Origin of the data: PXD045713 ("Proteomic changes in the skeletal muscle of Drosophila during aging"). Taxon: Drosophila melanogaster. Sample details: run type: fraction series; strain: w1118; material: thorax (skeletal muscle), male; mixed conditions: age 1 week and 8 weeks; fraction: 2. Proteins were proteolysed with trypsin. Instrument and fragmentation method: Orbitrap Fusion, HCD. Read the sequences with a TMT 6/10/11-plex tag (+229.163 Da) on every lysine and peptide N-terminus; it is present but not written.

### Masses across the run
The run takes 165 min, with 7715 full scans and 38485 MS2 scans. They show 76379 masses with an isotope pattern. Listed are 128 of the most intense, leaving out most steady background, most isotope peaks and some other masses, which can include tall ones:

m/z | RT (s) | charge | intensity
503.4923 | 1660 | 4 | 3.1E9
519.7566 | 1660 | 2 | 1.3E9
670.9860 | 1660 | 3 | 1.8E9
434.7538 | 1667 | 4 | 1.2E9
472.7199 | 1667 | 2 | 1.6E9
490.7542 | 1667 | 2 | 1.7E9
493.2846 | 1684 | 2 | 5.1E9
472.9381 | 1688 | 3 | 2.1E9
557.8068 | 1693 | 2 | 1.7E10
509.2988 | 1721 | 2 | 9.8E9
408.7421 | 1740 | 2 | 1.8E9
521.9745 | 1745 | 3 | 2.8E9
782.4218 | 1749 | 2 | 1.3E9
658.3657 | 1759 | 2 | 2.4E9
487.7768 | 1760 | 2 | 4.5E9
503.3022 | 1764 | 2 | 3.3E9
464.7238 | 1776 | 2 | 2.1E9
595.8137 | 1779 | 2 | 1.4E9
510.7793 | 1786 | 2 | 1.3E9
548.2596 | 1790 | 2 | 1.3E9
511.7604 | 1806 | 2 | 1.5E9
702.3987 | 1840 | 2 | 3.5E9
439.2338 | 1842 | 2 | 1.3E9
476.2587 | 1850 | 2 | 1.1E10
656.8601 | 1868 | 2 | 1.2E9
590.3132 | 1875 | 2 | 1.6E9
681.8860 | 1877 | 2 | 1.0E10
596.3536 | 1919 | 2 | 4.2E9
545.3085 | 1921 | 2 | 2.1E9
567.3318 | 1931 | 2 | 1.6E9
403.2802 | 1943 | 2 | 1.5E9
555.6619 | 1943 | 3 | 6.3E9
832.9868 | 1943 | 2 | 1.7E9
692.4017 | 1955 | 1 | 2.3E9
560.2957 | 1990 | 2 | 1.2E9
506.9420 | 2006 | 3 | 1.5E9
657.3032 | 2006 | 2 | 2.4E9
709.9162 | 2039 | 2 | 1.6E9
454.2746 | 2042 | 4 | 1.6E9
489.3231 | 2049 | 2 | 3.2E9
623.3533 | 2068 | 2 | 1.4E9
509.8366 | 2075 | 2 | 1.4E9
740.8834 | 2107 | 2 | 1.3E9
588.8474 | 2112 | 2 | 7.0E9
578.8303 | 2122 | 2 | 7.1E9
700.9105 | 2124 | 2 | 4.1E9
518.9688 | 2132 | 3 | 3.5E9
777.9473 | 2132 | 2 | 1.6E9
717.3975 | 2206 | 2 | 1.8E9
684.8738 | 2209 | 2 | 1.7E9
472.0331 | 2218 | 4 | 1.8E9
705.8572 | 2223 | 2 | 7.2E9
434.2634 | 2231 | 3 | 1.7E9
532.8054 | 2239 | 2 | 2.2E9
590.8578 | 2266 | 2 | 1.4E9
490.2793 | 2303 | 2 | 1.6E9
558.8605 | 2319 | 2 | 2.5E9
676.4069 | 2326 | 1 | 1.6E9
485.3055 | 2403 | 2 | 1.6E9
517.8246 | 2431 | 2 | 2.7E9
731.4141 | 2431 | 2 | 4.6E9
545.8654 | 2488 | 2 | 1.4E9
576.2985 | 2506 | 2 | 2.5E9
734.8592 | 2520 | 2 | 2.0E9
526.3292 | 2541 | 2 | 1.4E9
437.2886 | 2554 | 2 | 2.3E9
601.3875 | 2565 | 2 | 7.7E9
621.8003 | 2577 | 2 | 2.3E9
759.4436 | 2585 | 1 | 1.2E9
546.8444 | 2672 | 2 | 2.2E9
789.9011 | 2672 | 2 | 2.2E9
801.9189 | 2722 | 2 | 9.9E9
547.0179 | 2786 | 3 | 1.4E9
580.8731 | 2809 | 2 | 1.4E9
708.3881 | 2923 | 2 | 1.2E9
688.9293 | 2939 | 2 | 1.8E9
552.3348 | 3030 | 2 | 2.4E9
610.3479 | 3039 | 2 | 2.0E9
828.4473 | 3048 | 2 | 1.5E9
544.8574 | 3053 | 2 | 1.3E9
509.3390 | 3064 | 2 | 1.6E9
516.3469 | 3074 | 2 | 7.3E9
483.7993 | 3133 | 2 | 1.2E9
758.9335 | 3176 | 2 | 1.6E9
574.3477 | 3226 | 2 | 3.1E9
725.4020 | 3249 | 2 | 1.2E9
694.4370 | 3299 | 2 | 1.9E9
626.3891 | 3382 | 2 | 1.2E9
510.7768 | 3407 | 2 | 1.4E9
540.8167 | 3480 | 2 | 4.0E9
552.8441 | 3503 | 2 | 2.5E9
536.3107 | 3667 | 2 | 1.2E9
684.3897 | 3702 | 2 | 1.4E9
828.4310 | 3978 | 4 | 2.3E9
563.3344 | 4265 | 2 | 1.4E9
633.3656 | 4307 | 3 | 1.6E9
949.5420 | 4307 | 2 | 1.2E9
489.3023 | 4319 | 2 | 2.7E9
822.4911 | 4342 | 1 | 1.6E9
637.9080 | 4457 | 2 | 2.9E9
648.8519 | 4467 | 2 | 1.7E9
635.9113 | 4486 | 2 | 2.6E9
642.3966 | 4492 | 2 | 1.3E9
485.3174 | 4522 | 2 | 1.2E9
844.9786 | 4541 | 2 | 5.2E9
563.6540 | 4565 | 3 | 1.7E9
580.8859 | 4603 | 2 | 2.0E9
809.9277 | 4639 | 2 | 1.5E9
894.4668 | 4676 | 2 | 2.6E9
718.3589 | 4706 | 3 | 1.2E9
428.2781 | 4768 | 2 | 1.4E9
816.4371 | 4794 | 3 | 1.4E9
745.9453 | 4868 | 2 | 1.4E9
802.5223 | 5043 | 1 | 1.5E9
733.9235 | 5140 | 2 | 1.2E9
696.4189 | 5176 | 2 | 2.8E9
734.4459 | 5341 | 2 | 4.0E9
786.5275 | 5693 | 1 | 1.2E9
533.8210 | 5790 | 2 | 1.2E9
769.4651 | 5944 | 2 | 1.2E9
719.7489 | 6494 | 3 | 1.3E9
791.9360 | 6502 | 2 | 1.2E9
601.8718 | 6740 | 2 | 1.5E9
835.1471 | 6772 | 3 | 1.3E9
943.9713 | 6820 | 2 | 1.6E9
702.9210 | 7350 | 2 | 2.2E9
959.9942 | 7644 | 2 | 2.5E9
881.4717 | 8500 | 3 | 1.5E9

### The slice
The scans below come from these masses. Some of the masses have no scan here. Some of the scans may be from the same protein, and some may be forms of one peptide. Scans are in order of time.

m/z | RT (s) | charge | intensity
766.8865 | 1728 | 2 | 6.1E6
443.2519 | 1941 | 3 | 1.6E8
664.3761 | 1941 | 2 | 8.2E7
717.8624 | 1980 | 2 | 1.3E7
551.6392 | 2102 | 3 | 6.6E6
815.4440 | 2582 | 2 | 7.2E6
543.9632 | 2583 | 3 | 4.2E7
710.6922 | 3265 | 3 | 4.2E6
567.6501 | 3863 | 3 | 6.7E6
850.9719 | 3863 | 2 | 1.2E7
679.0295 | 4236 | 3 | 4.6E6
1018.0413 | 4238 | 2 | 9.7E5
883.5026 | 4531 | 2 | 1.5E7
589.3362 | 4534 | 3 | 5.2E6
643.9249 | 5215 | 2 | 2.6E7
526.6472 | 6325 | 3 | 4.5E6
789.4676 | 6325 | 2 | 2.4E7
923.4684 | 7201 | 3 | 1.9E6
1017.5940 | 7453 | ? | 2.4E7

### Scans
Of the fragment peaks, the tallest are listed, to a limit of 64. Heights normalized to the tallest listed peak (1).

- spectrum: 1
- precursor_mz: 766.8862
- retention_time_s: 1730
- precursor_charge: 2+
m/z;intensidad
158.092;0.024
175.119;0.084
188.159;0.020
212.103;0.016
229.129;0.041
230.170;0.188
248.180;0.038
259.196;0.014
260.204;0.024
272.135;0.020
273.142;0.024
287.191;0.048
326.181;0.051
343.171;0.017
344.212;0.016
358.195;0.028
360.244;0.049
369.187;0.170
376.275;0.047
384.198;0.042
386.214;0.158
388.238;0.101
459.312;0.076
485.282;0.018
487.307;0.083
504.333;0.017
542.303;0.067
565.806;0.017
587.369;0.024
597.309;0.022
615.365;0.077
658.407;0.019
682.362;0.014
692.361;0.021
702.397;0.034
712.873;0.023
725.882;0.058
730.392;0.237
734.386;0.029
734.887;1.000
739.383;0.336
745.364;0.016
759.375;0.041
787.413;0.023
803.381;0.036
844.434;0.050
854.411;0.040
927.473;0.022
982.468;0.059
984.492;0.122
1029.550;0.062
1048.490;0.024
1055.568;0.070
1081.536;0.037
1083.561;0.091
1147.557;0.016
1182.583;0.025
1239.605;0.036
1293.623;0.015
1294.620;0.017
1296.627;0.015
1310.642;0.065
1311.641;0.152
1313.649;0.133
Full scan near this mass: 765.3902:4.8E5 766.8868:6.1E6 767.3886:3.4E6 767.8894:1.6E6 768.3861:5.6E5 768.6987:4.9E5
Leading candidate: GTVQDGGM(ox)GVPGGR, probability 0.99
Source protein: Phosphatidylinositol-binding clathrin assembly protein LAP (lap, Q9VI75)
Assignments: 158.092 y1-NH3 | 175.119 y1 | 212.103 internal PGG | 230.170 cleaved tag | 259.196 a1 | 272.135 y3-NH3 | 287.191 b1 | 360.244 a2 | 369.187 y4-NH3 | 386.214 y4 | 388.238 b2 | 459.312 a3 | 485.282 y5 | 487.307 b3 | 542.303 y6 | 587.369 a4 | 615.365 b4 | 682.362 y8-CH4SO | 702.397 a5 | 730.392 b5 | 734.887 precursor-CH4SO^2 | 739.383 y9-CH4SO | 787.413 b6 | 803.381 y9 | 844.434 b7 | 854.411 y10-CH4SO | 927.473 b8-CH4SO | 982.468 y11-CH4SO | 984.492 b9-CH4SO | 1048.490 b9 | 1081.536 y12-CH4SO | 1083.561 b10-CH4SO | 1147.557 b10 | 1182.583 y13-CH4SO

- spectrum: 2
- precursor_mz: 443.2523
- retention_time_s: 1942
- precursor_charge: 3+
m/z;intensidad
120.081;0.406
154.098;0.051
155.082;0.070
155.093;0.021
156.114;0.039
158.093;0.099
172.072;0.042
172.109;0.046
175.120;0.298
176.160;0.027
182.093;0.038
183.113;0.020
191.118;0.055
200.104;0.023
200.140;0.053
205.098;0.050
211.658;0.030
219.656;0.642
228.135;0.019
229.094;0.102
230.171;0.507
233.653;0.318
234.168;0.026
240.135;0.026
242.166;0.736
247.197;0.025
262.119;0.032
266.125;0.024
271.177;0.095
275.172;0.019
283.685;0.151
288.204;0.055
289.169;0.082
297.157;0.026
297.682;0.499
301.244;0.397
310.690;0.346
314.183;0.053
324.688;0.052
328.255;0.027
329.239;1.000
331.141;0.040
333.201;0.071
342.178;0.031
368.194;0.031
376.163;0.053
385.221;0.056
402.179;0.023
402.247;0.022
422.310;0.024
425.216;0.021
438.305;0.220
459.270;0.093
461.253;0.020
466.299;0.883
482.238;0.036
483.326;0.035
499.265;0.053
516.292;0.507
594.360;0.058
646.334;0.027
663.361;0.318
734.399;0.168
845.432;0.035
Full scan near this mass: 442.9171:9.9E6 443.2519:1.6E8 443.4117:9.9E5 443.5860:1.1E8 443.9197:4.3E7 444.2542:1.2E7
Leading candidate: VHQAFGGNLR, probability 0.99
Source protein: Long-chain-fatty-acid--CoA ligase (ACSL1, Q9VVT8)
Assignments: 120.081 imm. F | 158.093 y1-NH3 | 172.072 internal GN | 172.109 internal QA-CO | 175.120 y1 | 200.104 internal QA | 200.140 internal NL-CO | 205.098 internal FG | 228.135 internal NL | 229.094 internal GGN | 230.171 cleaved tag | 233.653 b2^2 | 262.119 internal FGG | 266.125 internal HQ | 271.177 y2-NH3 | 288.204 y2 | 289.169 b3-NH3^2 | 297.682 b3^2 | 301.244 a1 | 324.688 b4-NH3^2 | 329.239 b1 | 333.201 b4^2 | 342.178 internal GGNL | 376.163 internal FGGN | 385.221 y3-NH3 | 402.247 y3 | 438.305 a2 | 459.270 y4 | 466.299 b2 | 499.265 y5-NH3 | 516.292 y5 | 594.360 b3 | 646.334 y6-NH3 | 663.361 y6 | 734.399 y7 | 845.432 y8-NH3

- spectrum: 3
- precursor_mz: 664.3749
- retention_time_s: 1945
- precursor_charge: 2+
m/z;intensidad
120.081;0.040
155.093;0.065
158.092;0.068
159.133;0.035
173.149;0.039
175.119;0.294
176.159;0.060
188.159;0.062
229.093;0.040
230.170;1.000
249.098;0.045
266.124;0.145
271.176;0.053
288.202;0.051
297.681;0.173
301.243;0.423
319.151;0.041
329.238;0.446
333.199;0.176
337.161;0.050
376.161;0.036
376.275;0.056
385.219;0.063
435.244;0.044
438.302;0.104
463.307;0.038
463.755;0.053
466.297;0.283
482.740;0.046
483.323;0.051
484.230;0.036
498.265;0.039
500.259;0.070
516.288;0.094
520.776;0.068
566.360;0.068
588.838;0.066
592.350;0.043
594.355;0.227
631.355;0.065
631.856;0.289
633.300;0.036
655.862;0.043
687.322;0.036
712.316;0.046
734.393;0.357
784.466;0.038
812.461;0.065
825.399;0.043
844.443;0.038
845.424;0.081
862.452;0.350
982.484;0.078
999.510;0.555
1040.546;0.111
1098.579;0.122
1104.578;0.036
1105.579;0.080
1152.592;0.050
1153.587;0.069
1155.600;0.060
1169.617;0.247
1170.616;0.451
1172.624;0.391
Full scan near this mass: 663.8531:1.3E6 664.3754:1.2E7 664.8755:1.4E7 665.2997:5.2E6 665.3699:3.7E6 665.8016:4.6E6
The same neutral mass as scan 2, in a different charge state and at about the same time. Recurring here: that scan's b1, b2, b3, y1, y2, y5 and y7.
Leading candidate: VHQAFGGNLR, probability 0.99
Source protein: Long-chain-fatty-acid--CoA ligase (ACSL1, Q9VVT8)
Assignments: 120.081 imm. F | 158.092 y1-NH3 | 175.119 y1 | 229.093 internal GGN | 230.170 cleaved tag | 266.124 internal HQ | 271.176 y2-NH3 | 288.202 y2 | 301.243 a1 | 329.238 b1 | 337.161 internal HQA | 376.161 internal FGGN | 385.219 y3-NH3 | 435.244 b6^2 | 438.302 a2 | 463.755 b7^2 | 466.297 b2 | 484.230 internal HQAF | 500.259 y9^2 | 516.288 y5 | 520.776 b8^2 | 566.360 a3 | 594.355 b3 | 655.862 precursor-NH3^2 | 734.393 y7 | 784.466 a5 | 812.461 b5 | 845.424 y8-NH3 | 862.452 y8 | 982.484 y9-NH3 | 999.510 y9 | 1040.546 b8

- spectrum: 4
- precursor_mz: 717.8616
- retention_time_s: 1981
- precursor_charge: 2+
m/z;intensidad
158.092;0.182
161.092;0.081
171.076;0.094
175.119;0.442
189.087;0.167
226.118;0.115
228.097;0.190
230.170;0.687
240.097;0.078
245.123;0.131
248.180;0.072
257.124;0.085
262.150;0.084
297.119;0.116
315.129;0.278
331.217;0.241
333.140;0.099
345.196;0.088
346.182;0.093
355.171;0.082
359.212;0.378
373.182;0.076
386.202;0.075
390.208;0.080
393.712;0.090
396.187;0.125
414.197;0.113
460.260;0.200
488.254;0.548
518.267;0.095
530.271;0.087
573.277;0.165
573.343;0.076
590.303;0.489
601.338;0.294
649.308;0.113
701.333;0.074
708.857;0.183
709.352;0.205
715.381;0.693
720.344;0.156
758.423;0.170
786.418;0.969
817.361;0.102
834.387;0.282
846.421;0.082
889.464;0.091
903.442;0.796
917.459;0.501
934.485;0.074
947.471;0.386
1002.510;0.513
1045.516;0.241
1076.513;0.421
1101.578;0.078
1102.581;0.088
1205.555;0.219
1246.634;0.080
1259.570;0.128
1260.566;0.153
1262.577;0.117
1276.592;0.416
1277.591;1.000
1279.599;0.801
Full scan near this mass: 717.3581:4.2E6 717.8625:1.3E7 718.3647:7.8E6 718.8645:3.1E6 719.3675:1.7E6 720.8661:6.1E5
Leading candidate: EELNAMQQSR, probability 0.99
Source protein: JNK-interacting protein 3 (syd, Q9GQF1)
Assignments: 158.092 y1-NH3 | 175.119 y1 | 230.170 cleaved tag | 245.123 y2-NH3 | 257.124 internal QQ | 262.150 y2 | 331.217 a1 | 359.212 b1 | 373.182 y3-NH3 | 390.208 y3 | 460.260 a2 | 488.254 b2 | 518.267 y4 | 573.343 a3 | 601.338 b3 | 649.308 y5 | 708.857 precursor-H2O^2 | 709.352 precursor-NH3^2 | 715.381 b4 | 720.344 y6 | 758.423 a5 | 786.418 b5 | 817.361 y7-NH3 | 834.387 y7 | 889.464 a6 | 917.459 b6 | 947.471 y8 | 1045.516 b7 | 1076.513 y9

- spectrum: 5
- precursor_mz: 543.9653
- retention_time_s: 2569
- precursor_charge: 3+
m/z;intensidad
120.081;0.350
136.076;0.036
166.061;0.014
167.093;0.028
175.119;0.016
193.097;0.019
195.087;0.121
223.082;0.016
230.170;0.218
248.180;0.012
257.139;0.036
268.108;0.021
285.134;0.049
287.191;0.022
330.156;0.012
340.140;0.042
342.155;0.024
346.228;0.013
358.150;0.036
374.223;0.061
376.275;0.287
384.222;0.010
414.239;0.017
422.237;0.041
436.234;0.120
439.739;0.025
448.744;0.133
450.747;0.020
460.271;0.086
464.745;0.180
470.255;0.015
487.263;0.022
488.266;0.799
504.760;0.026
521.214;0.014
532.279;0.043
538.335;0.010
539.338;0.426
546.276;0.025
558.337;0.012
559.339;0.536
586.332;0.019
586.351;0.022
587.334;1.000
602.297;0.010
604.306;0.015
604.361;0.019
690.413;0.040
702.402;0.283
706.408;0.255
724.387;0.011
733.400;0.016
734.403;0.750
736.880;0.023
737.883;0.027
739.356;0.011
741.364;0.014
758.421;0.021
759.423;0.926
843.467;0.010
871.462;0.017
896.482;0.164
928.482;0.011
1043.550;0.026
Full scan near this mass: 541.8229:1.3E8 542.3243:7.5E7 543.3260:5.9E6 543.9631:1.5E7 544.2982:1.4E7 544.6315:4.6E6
Leading candidate: GSNVFHGYYK, probability 0.99
Source protein: Long-chain-fatty-acid--CoA ligase (ACSL1, Q9VVT8)
Assignments: 120.081 imm. F | 136.076 imm. Y | 167.093 internal HG-CO | 195.087 internal HG | 230.170 cleaved tag | 257.139 internal FH-CO | 285.134 internal FH | 287.191 b1 | 342.155 internal FHG | 346.228 a2 | 358.150 internal HGY | 374.223 b2 | 376.275 y1 | 436.234 b6^2 | 448.744 y5^2 | 460.271 a3 | 464.745 b7^2 | 470.255 b3-H2O | 488.266 b3 | 521.214 internal HGYY | 539.338 y2 | 546.276 b8^2 | 559.339 a4 | 587.334 b4 | 702.402 y3 | 706.408 a5 | 734.403 b5 | 759.423 y4 | 843.467 a6 | 871.462 b6 | 896.482 y5 | 928.482 b7 | 1043.550 y6

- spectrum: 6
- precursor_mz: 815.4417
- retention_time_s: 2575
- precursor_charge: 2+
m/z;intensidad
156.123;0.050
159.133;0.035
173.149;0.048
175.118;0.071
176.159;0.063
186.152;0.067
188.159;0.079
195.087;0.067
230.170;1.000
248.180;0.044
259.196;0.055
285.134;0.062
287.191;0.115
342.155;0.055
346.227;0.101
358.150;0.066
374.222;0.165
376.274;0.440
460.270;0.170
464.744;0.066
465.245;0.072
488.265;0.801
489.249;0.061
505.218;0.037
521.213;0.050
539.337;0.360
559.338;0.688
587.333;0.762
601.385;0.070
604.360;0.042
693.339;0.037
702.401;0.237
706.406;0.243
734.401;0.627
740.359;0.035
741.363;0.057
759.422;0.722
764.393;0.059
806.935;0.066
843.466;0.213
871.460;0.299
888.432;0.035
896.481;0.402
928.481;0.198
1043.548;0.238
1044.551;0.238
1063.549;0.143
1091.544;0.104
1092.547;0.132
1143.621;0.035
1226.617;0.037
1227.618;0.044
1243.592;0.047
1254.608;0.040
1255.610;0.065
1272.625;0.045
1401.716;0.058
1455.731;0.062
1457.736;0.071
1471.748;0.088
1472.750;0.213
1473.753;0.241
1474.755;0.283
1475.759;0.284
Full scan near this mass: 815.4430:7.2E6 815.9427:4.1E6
Same neutral mass as scan 5, at another charge and at about the same time. Recurring here: that scan's b7, b7^2, y1, y2, y3, y4, y5 and y6.
Leading candidate: GSNVFHGYYK, probability 0.99
Source protein: Long-chain-fatty-acid--CoA ligase (ACSL1, Q9VVT8)
Assignments: 195.087 internal HG | 230.170 cleaved tag | 259.196 a1 | 285.134 internal FH | 287.191 b1 | 342.155 internal FHG | 346.227 a2 | 358.150 internal HGY | 374.222 b2 | 376.274 y1 | 460.270 a3 | 464.744 b7^2 | 465.245 b7^2 13C | 488.265 b3 | 505.218 internal FHGY | 521.213 internal HGYY | 539.337 y2 | 559.338 a4 | 587.333 b4 | 702.401 y3 | 706.406 a5 | 734.401 b5 | 759.422 y4 | 806.935 precursor-NH3^2 | 843.466 a6 | 871.460 b6 | 896.481 y5 | 928.481 b7 | 1043.548 y6 | 1044.551 y6 13C | 1063.549 a8 | 1091.544 b8 | 1092.547 b8 13C | 1226.617 a9 | 1227.618 a9 13C | 1254.608 b9

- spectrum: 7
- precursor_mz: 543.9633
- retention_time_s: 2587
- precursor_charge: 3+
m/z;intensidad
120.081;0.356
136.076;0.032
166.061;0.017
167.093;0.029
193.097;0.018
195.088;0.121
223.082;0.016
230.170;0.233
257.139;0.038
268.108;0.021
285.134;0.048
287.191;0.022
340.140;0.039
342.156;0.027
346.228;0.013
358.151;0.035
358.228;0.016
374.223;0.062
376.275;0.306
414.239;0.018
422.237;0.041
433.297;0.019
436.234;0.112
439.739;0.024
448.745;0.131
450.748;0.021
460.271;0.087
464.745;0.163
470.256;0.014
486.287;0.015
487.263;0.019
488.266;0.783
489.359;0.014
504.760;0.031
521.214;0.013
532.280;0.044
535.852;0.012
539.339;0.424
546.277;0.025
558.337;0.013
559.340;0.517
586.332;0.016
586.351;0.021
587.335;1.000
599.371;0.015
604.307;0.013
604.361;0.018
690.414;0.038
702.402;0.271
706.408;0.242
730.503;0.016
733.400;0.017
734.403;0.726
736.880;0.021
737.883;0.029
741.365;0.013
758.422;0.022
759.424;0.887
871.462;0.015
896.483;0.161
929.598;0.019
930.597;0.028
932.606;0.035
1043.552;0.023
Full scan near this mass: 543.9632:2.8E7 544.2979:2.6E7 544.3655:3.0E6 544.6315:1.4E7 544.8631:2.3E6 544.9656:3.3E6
The same neutral mass as scan 6, at another charge and at about the same time. The peaks in common include scan 6's b6, b7^2, y1, y2, y3, y4, y5 and y6.
Leading candidate: GSNVFHGYYK, probability 0.99
Source protein: Long-chain-fatty-acid--CoA ligase (ACSL1, Q9VVT8)
Assignments: 120.081 imm. F | 136.076 imm. Y | 167.093 internal HG-CO | 195.088 internal HG | 230.170 cleaved tag | 257.139 internal FH-CO | 285.134 internal FH | 287.191 b1 | 342.156 internal FHG | 346.228 a2 | 358.151 internal HGY | 374.223 b2 | 376.275 y1 | 436.234 b6^2 | 448.745 y5^2 | 460.271 a3 | 464.745 b7^2 | 470.256 b3-H2O | 488.266 b3 | 521.214 internal HGYY | 539.339 y2 | 546.277 b8^2 | 559.340 a4 | 587.335 b4 | 702.402 y3 | 706.408 a5 | 734.403 b5 | 759.424 y4 | 871.462 b6 | 896.483 y5 | 1043.552 y6

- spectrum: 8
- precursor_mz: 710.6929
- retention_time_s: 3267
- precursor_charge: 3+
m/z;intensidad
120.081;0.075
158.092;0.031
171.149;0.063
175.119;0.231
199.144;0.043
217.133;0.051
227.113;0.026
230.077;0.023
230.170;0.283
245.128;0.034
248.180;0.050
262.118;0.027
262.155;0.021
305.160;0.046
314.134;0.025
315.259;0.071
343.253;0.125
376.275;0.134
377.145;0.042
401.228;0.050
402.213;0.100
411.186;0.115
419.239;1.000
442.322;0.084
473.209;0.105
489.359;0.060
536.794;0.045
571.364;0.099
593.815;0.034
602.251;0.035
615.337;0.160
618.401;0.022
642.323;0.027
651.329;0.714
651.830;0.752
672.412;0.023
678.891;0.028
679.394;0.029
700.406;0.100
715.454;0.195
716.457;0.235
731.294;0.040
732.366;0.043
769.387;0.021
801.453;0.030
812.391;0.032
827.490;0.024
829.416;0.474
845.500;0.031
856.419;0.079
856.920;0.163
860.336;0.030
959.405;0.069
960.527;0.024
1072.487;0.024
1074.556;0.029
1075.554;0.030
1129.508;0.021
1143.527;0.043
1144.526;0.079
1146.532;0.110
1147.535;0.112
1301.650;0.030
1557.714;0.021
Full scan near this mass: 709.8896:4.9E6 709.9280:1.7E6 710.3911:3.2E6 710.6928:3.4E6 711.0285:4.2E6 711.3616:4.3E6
Leading candidate: LVEEESRNDPPTDPFR, probability 0.99
Source protein: KIF-binding protein (CG14043, Q9VMX1)
Assignments: 120.081 imm. F | 158.092 y1-NH3 | 175.119 y1 | 217.133 internal PF-CO | 230.077 internal ND | 230.170 cleaved tag | 245.128 internal PF | 305.160 y2-NH3 | 314.134 internal PTD | 315.259 a1 | 343.253 b1 | 401.228 y3-H2O | 402.213 y3-NH3 | 411.186 internal DPPT | 419.239 y3 | 442.322 b2 | 473.209 internal SRND | 536.794 b7^2 | 571.364 b3 | 593.815 b8^2 | 642.323 b9-H2O^2 | 651.329 b9^2 | 651.830 b9^2 13C | 672.412 a4 | 700.406 b4 | 732.366 y6 | 812.391 y7-NH3 | 829.416 y7 | 856.419 b13^2 | 1301.650 b9

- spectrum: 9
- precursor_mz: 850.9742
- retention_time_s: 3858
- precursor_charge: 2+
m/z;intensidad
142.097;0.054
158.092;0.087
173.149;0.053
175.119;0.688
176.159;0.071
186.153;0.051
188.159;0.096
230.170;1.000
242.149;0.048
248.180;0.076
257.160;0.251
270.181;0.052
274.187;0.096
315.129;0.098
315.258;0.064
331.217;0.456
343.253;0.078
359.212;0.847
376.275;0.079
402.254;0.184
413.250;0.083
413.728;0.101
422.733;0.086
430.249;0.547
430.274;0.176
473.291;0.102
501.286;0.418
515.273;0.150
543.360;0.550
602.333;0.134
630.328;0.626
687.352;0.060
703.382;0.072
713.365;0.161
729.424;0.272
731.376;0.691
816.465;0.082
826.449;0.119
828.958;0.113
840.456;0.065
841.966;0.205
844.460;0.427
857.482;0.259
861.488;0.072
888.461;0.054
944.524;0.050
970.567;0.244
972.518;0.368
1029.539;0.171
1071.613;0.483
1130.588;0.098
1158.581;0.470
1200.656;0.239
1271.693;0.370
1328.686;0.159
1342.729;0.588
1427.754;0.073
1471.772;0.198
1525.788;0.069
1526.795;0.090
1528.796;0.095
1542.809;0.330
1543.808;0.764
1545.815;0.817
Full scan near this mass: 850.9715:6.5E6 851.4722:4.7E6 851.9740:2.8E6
Leading candidate: EAAETLQGEIGVVR, probability 0.99
Source protein: KIF-binding protein (CG14043, Q9VMX1)
Assignments: 158.092 y1-NH3 | 175.119 y1 | 230.170 cleaved tag | 242.149 internal LQ | 257.160 y2-NH3 | 270.181 internal IGV | 274.187 y2 | 315.129 internal QGE | 331.217 a1 | 359.212 b1 | 402.254 a2 | 413.250 y4-NH3 | 430.249 b2 | 430.274 y4 | 473.291 a3 | 501.286 b3 | 543.360 y5 | 602.333 a4 | 630.328 b4 | 703.382 a5 | 713.365 b5-H2O | 729.424 y7 | 731.376 b5 | 816.465 a6 | 826.449 b6-H2O | 840.456 y8-NH3 | 841.966 precursor-H2O^2 | 844.460 b6 | 857.482 y8 | 944.524 a7 | 970.567 y9 | 972.518 b7 | 1029.539 b8 | 1071.613 y10 | 1130.588 a9 | 1158.581 b9 | 1200.656 y11 | 1328.686 b11 | 1342.729 y13 | 1427.754 b12

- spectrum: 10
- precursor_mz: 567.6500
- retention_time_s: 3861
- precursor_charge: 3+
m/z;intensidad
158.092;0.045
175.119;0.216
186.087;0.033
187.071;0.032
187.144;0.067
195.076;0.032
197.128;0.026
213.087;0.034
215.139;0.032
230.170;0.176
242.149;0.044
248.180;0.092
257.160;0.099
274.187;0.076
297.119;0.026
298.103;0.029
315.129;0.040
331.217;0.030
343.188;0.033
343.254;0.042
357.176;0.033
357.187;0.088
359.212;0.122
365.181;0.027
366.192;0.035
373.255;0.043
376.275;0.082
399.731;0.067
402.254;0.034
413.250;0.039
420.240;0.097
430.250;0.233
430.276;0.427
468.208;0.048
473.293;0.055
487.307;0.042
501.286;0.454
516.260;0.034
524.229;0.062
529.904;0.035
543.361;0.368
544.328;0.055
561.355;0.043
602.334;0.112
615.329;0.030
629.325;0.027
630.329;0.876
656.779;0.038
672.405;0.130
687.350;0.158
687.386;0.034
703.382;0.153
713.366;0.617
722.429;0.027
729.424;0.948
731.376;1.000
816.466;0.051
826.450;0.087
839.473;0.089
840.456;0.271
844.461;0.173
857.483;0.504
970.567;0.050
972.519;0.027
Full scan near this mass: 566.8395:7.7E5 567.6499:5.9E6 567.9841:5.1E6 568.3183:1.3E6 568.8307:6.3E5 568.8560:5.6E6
The same neutral mass as scan 9, at another charge and at about the same time. The peaks in common include that scan's b7, y1, y2, y4, y5, y7, y8 and y9.
Leading candidate: EAAETLQGEIGVVR, probability 0.99
Source protein: KIF-binding protein (CG14043, Q9VMX1)
Assignments: 158.092 y1-NH3 | 175.119 y1 | 186.087 internal QG | 187.071 internal GE | 187.144 internal TL-CO | 197.128 internal TL-H2O | 215.139 internal TL | 230.170 cleaved tag | 242.149 internal LQ | 257.160 y2-NH3 | 274.187 y2 | 297.119 internal QGE-H2O | 315.129 internal QGE | 331.217 a1 | 357.176 internal GEIG | 359.212 b1 | 373.255 y3 | 402.254 a2 | 413.250 y4-NH3 | 420.240 y8-H2O^2 | 430.250 b2 | 430.276 y4 | 473.293 a3 | 501.286 b3 | 543.361 y5 | 602.334 a4 | 630.329 b4 | 672.405 y6 | 703.382 a5 | 713.366 b5-H2O | 729.424 y7 | 731.376 b5 | 816.466 a6 | 826.450 b6-H2O | 839.473 y8-H2O | 840.456 y8-NH3 | 844.461 b6 | 857.483 y8 | 970.567 y9 | 972.519 b7

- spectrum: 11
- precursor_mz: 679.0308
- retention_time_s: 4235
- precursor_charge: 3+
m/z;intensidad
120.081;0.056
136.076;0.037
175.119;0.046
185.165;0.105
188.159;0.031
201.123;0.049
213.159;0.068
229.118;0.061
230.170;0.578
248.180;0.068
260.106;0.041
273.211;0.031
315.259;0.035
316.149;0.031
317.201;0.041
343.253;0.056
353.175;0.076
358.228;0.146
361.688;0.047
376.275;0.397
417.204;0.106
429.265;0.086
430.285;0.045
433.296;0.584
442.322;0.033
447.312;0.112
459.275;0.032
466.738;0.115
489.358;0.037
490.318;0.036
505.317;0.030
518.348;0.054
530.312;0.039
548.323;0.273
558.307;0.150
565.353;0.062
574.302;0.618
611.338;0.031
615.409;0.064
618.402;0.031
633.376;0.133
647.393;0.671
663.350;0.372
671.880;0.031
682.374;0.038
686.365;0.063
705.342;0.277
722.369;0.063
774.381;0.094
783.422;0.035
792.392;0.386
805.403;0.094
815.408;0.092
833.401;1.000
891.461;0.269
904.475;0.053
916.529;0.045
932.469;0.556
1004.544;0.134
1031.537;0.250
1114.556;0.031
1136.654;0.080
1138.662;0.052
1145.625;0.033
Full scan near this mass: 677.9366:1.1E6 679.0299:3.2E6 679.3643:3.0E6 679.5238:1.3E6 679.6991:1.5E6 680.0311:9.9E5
Leading candidate: QTDMQVVIVEDDGK, probability 0.99
Source protein: Long-chain-fatty-acid--CoA ligase (ACSL1, Q9VVT8)
Assignments: 185.165 internal VI-CO | 201.123 internal VE-CO | 213.159 internal VI | 229.118 internal VE | 230.170 cleaved tag | 260.106 internal MQ | 358.228 b1 | 376.275 y1 | 433.296 y2 | 459.275 b2 | 530.312 y3-H2O | 548.323 y3 | 574.302 b3 | 663.350 y4 | 705.342 b4 | 774.381 y5-H2O | 792.392 y5 | 805.403 a5 | 833.401 b5 | 891.461 y6 | 904.475 a6 | 932.469 b6 | 1004.544 y7 | 1031.537 b7

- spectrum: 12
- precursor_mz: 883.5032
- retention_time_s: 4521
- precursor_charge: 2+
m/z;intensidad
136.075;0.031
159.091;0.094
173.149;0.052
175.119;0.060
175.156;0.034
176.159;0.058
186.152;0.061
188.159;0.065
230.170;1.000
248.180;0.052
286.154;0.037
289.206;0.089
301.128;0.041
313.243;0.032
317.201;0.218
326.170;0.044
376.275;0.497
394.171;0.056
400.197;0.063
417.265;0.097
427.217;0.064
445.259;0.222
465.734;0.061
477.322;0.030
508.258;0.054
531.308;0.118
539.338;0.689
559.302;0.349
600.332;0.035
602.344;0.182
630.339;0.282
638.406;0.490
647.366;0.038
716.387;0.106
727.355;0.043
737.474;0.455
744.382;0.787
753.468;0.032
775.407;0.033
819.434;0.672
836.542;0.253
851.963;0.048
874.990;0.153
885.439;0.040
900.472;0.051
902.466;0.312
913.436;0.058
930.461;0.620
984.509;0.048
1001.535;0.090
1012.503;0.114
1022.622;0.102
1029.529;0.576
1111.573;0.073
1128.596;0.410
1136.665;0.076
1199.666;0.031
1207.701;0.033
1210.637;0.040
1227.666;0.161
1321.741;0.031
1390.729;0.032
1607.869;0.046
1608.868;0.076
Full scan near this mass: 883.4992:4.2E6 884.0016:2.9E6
Leading candidate: SQNANWVVVYK, probability 0.99
Source protein: Phosphatidylinositol-binding clathrin assembly protein LAP (lap, Q9VI75)
Assignments: 136.075 imm. Y | 159.091 imm. W | 230.170 cleaved tag | 286.154 internal WV | 289.206 a1 | 301.128 internal NW | 317.201 b1 | 376.275 y1 | 400.197 internal NWV | 417.265 a2 | 445.259 b2 | 531.308 a3 | 539.338 y2 | 559.302 b3 | 602.344 a4 | 630.339 b4 | 638.406 y3 | 716.387 a5 | 727.355 b5-NH3 | 737.474 y4 | 744.382 b5 | 836.542 y5 | 874.990 precursor-NH3^2 | 902.466 a6 | 913.436 b6-NH3 | 930.461 b6 | 1001.535 a7 | 1012.503 b7-NH3 | 1022.622 y6 | 1029.529 b7 | 1111.573 b8-NH3 | 1128.596 b8 | 1136.665 y7 | 1199.666 a9 | 1207.701 y8 | 1210.637 b9-NH3 | 1227.666 b9 | 1321.741 y9 | 1390.729 b10

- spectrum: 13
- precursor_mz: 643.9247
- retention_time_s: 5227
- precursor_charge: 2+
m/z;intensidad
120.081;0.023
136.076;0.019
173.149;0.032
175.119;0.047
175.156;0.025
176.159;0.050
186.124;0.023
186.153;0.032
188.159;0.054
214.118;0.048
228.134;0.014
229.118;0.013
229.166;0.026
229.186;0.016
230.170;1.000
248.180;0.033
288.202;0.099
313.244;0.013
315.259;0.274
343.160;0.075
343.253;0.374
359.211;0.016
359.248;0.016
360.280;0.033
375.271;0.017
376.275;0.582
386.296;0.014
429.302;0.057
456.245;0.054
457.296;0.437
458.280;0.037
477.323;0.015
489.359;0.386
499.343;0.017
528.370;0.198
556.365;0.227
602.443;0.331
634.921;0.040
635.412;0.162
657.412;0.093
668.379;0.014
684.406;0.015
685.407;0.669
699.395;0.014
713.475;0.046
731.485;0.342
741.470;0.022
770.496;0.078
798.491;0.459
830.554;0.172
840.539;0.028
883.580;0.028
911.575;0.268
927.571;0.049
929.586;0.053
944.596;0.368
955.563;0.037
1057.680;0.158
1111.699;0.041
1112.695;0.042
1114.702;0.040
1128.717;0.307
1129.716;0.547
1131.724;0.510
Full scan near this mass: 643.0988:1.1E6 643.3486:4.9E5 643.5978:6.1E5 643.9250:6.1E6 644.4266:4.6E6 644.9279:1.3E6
Leading candidate: LNVEIIK, probability 0.80; else LNVELLK, probability 0.10
Source protein: Protein unc-13 homolog 4B (stac, Q9VBY8)
Assignments, assuming the first: 186.124 internal NV-CO | 214.118 internal NV | 229.118 internal VE | 230.170 cleaved tag | 315.259 a1 | 343.160 internal NVE | 343.253 b1 | 359.248 y1-NH3 | 376.275 y1 | 429.302 a2 | 456.245 internal NVEI | 457.296 b2 | 489.359 y2 | 528.370 a3 | 556.365 b3 | 602.443 y3 | 634.921 precursor-H2O^2 | 635.412 precursor-NH3^2 | 657.412 a4 | 668.379 b4-NH3 | 685.407 b4 | 713.475 y4-H2O | 731.485 y4 | 770.496 a5 | 798.491 b5 | 830.554 y5 | 883.580 a6 | 911.575 b6 | 927.571 y6-NH3 | 944.596 y6

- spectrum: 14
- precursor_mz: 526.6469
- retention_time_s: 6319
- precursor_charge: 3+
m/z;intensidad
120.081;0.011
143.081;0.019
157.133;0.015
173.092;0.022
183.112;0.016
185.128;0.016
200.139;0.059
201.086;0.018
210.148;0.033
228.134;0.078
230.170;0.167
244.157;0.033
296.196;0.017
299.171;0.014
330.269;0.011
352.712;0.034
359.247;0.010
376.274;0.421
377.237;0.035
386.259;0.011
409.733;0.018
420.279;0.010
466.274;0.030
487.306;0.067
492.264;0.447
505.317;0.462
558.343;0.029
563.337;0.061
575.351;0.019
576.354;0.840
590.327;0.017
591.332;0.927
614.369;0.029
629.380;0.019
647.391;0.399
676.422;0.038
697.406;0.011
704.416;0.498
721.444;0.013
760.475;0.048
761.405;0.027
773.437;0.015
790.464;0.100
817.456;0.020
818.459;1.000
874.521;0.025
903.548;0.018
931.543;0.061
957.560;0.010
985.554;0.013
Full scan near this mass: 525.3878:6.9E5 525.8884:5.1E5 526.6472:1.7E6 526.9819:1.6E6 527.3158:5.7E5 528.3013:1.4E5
Leading candidate: FDVINLAAEK, probability 0.99
Source protein: LD22662p (SNF4Agamma, Q9VDD2)
Assignments: 120.081 imm. F | 143.081 internal AA | 157.133 internal LA-CO | 173.092 internal AE-CO | 185.128 internal LA | 200.139 internal IN-CO | 201.086 internal AE | 228.134 internal IN | 230.170 cleaved tag | 244.157 y2-H2O^2 | 299.171 internal NLA | 359.247 y1-NH3 | 376.274 y1 | 377.237 b1 | 487.306 y2-H2O | 492.264 b2 | 505.317 y2 | 558.343 y3-H2O | 563.337 a3 | 576.354 y3 | 591.332 b3 | 629.380 y4-H2O | 647.391 y4 | 676.422 a4 | 704.416 b4 | 760.475 y5 | 790.464 a5 | 818.459 b5 | 874.521 y6 | 903.548 a6 | 931.543 b6 | 985.554 b7-NH3

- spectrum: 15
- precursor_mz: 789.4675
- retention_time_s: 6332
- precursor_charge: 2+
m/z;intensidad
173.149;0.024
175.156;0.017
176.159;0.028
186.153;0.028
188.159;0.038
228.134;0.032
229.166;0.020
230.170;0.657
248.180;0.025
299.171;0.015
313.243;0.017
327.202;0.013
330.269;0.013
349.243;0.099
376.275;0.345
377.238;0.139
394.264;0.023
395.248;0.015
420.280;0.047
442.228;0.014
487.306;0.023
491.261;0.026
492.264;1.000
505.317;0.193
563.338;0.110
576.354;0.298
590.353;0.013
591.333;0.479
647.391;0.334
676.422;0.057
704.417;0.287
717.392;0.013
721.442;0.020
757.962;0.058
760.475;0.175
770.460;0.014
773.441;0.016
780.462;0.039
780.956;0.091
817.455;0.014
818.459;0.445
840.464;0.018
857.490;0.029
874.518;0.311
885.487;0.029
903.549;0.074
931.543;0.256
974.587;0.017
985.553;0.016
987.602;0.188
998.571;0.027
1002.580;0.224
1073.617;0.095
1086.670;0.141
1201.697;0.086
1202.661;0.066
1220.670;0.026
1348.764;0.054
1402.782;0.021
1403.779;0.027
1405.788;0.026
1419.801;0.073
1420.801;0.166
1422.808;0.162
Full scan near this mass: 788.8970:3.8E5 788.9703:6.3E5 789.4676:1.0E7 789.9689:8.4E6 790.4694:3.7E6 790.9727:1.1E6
Same neutral mass as scan 14, at another charge and at about the same time. Recurring here: that scan's b5, b6, y1, y2, y3, y4, y5 and y6.
Leading candidate: FDVINLAAEK, probability 0.99
Source protein: LD22662p (SNF4Agamma, Q9VDD2)
Assignments: 228.134 internal IN | 230.170 cleaved tag | 299.171 internal NLA | 327.202 internal VIN | 349.243 a1 | 376.275 y1 | 377.238 b1 | 442.228 internal DVIN | 487.306 y2-H2O | 492.264 b2 | 505.317 y2 | 563.338 a3 | 576.354 y3 | 591.333 b3 | 647.391 y4 | 676.422 a4 | 704.417 b4 | 760.475 y5 | 780.462 precursor-H2O^2 | 780.956 precursor-NH3^2 | 818.459 b5 | 857.490 y6-NH3 | 874.518 y6 | 903.549 a6 | 931.543 b6 | 974.587 a7 | 985.553 b7-NH3 | 987.602 y7 | 1002.580 b7 | 1073.617 b8 | 1086.670 y8 | 1201.697 y9 | 1202.661 b9

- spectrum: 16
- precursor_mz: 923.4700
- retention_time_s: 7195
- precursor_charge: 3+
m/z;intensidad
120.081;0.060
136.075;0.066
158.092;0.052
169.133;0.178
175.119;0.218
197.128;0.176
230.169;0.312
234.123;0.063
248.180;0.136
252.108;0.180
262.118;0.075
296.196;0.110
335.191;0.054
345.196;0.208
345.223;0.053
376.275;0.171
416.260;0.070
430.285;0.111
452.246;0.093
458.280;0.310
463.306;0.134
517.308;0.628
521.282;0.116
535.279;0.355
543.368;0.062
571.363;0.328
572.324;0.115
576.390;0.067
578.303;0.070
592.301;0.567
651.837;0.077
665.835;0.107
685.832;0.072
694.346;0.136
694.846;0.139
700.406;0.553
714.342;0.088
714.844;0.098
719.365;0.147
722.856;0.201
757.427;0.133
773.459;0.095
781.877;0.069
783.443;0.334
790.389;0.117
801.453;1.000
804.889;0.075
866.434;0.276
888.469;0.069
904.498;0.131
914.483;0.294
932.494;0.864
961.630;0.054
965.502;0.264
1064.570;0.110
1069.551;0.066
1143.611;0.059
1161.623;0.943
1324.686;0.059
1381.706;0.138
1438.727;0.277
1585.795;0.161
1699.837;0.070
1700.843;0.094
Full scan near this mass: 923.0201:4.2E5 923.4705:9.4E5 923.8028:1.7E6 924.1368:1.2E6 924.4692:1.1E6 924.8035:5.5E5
Leading candidate: DIIETMHNFGGYPVVFSDTAGLR, probability 0.99
Source protein: RE57978p (Dmel\CG18528, Q9VC87)
Assignments: 120.081 imm. F | 136.075 imm. Y | 158.092 y1-NH3 | 169.133 internal PV-CO | 175.119 y1 | 197.128 internal PV | 230.169 cleaved tag | 234.123 internal NF-CO | 252.108 internal HN | 262.118 internal NF | 296.196 internal PVV | 345.196 b1 | 345.223 y3 | 416.260 y4 | 430.285 a2 | 458.280 b2 | 517.308 y5 | 535.279 b7^2 | 543.368 a3 | 571.363 b3 | 592.301 b8^2 | 665.835 b9^2 | 685.832 b10-NH3^2 | 694.346 b10^2 | 694.846 b10^2 13C | 700.406 b4 | 714.342 b11-NH3^2 | 714.844 b11-NH3^2 13C | 719.365 y7 | 722.856 b11^2 | 773.459 a5 | 783.443 b5-H2O | 801.453 b5 | 866.434 y8 | 904.498 a6 | 914.483 b6-H2O | 932.494 b6 | 965.502 y9 | 1064.570 y10 | 1069.551 b7 | 1143.611 y11-H2O | 1161.623 y11 | 1324.686 y12 | 1381.706 y13 | 1438.727 y14 | 1585.795 y15 | 1699.837 y16 | 1700.843 y16 13C

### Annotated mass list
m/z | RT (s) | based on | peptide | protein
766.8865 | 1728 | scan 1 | GTVQDGGM(ox)GVPGGR | lap
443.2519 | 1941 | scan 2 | VHQAFGGNLR | ACSL1
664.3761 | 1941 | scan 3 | VHQAFGGNLR | ACSL1
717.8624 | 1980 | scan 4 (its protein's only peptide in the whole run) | EELNAMQQSR | syd (rests on one peptide)
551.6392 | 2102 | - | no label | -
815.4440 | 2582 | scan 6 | GSNVFHGYYK | ACSL1
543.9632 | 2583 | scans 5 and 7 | GSNVFHGYYK | ACSL1
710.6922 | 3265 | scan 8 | LVEEESRNDPPTDPFR | CG14043
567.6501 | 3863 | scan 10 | EAAETLQGEIGVVR | CG14043
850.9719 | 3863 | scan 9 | EAAETLQGEIGVVR | CG14043
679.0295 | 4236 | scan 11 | QTDMQVVIVEDDGK | ACSL1
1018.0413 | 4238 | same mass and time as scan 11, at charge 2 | QTDMQVVIVEDDGK | ACSL1
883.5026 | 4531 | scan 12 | SQNANWVVVYK | lap
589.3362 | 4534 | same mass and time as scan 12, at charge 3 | SQNANWVVVYK | lap
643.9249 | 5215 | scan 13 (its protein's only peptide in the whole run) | LNVEIIK (I or L uncertain) | stac (rests on one peptide)
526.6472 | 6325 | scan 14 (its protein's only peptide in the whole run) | FDVINLAAEK | SNF4Agamma (rests on one peptide)
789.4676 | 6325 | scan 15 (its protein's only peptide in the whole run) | FDVINLAAEK | SNF4Agamma (rests on one peptide)
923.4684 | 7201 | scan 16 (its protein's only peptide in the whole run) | DIIETMHNFGGYPVVFSDTAGLR | RE57978p (Q9VC87) (rests on one peptide)
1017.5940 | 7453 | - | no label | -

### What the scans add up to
- Scans 1 and 12: 2 peptides of Phosphatidylinositol-binding clathrin assembly protein LAP (lap, Q9VI75). These scans cover residues 69-79 and 115-128 of its 468 residues.
- Scans 2, 3, 5, 6, 7 and 11: 3 peptides of Long-chain-fatty-acid--CoA ligase (ACSL1, Q9VVT8). These scans cover residues 203-216, 427-436 and 519-528 of its 704 residues.
- Scans 8, 9 and 10: 2 peptides of KIF-binding protein (CG14043, Q9VMX1). These scans cover residues 21-36 and 563-576 of its 600 residues.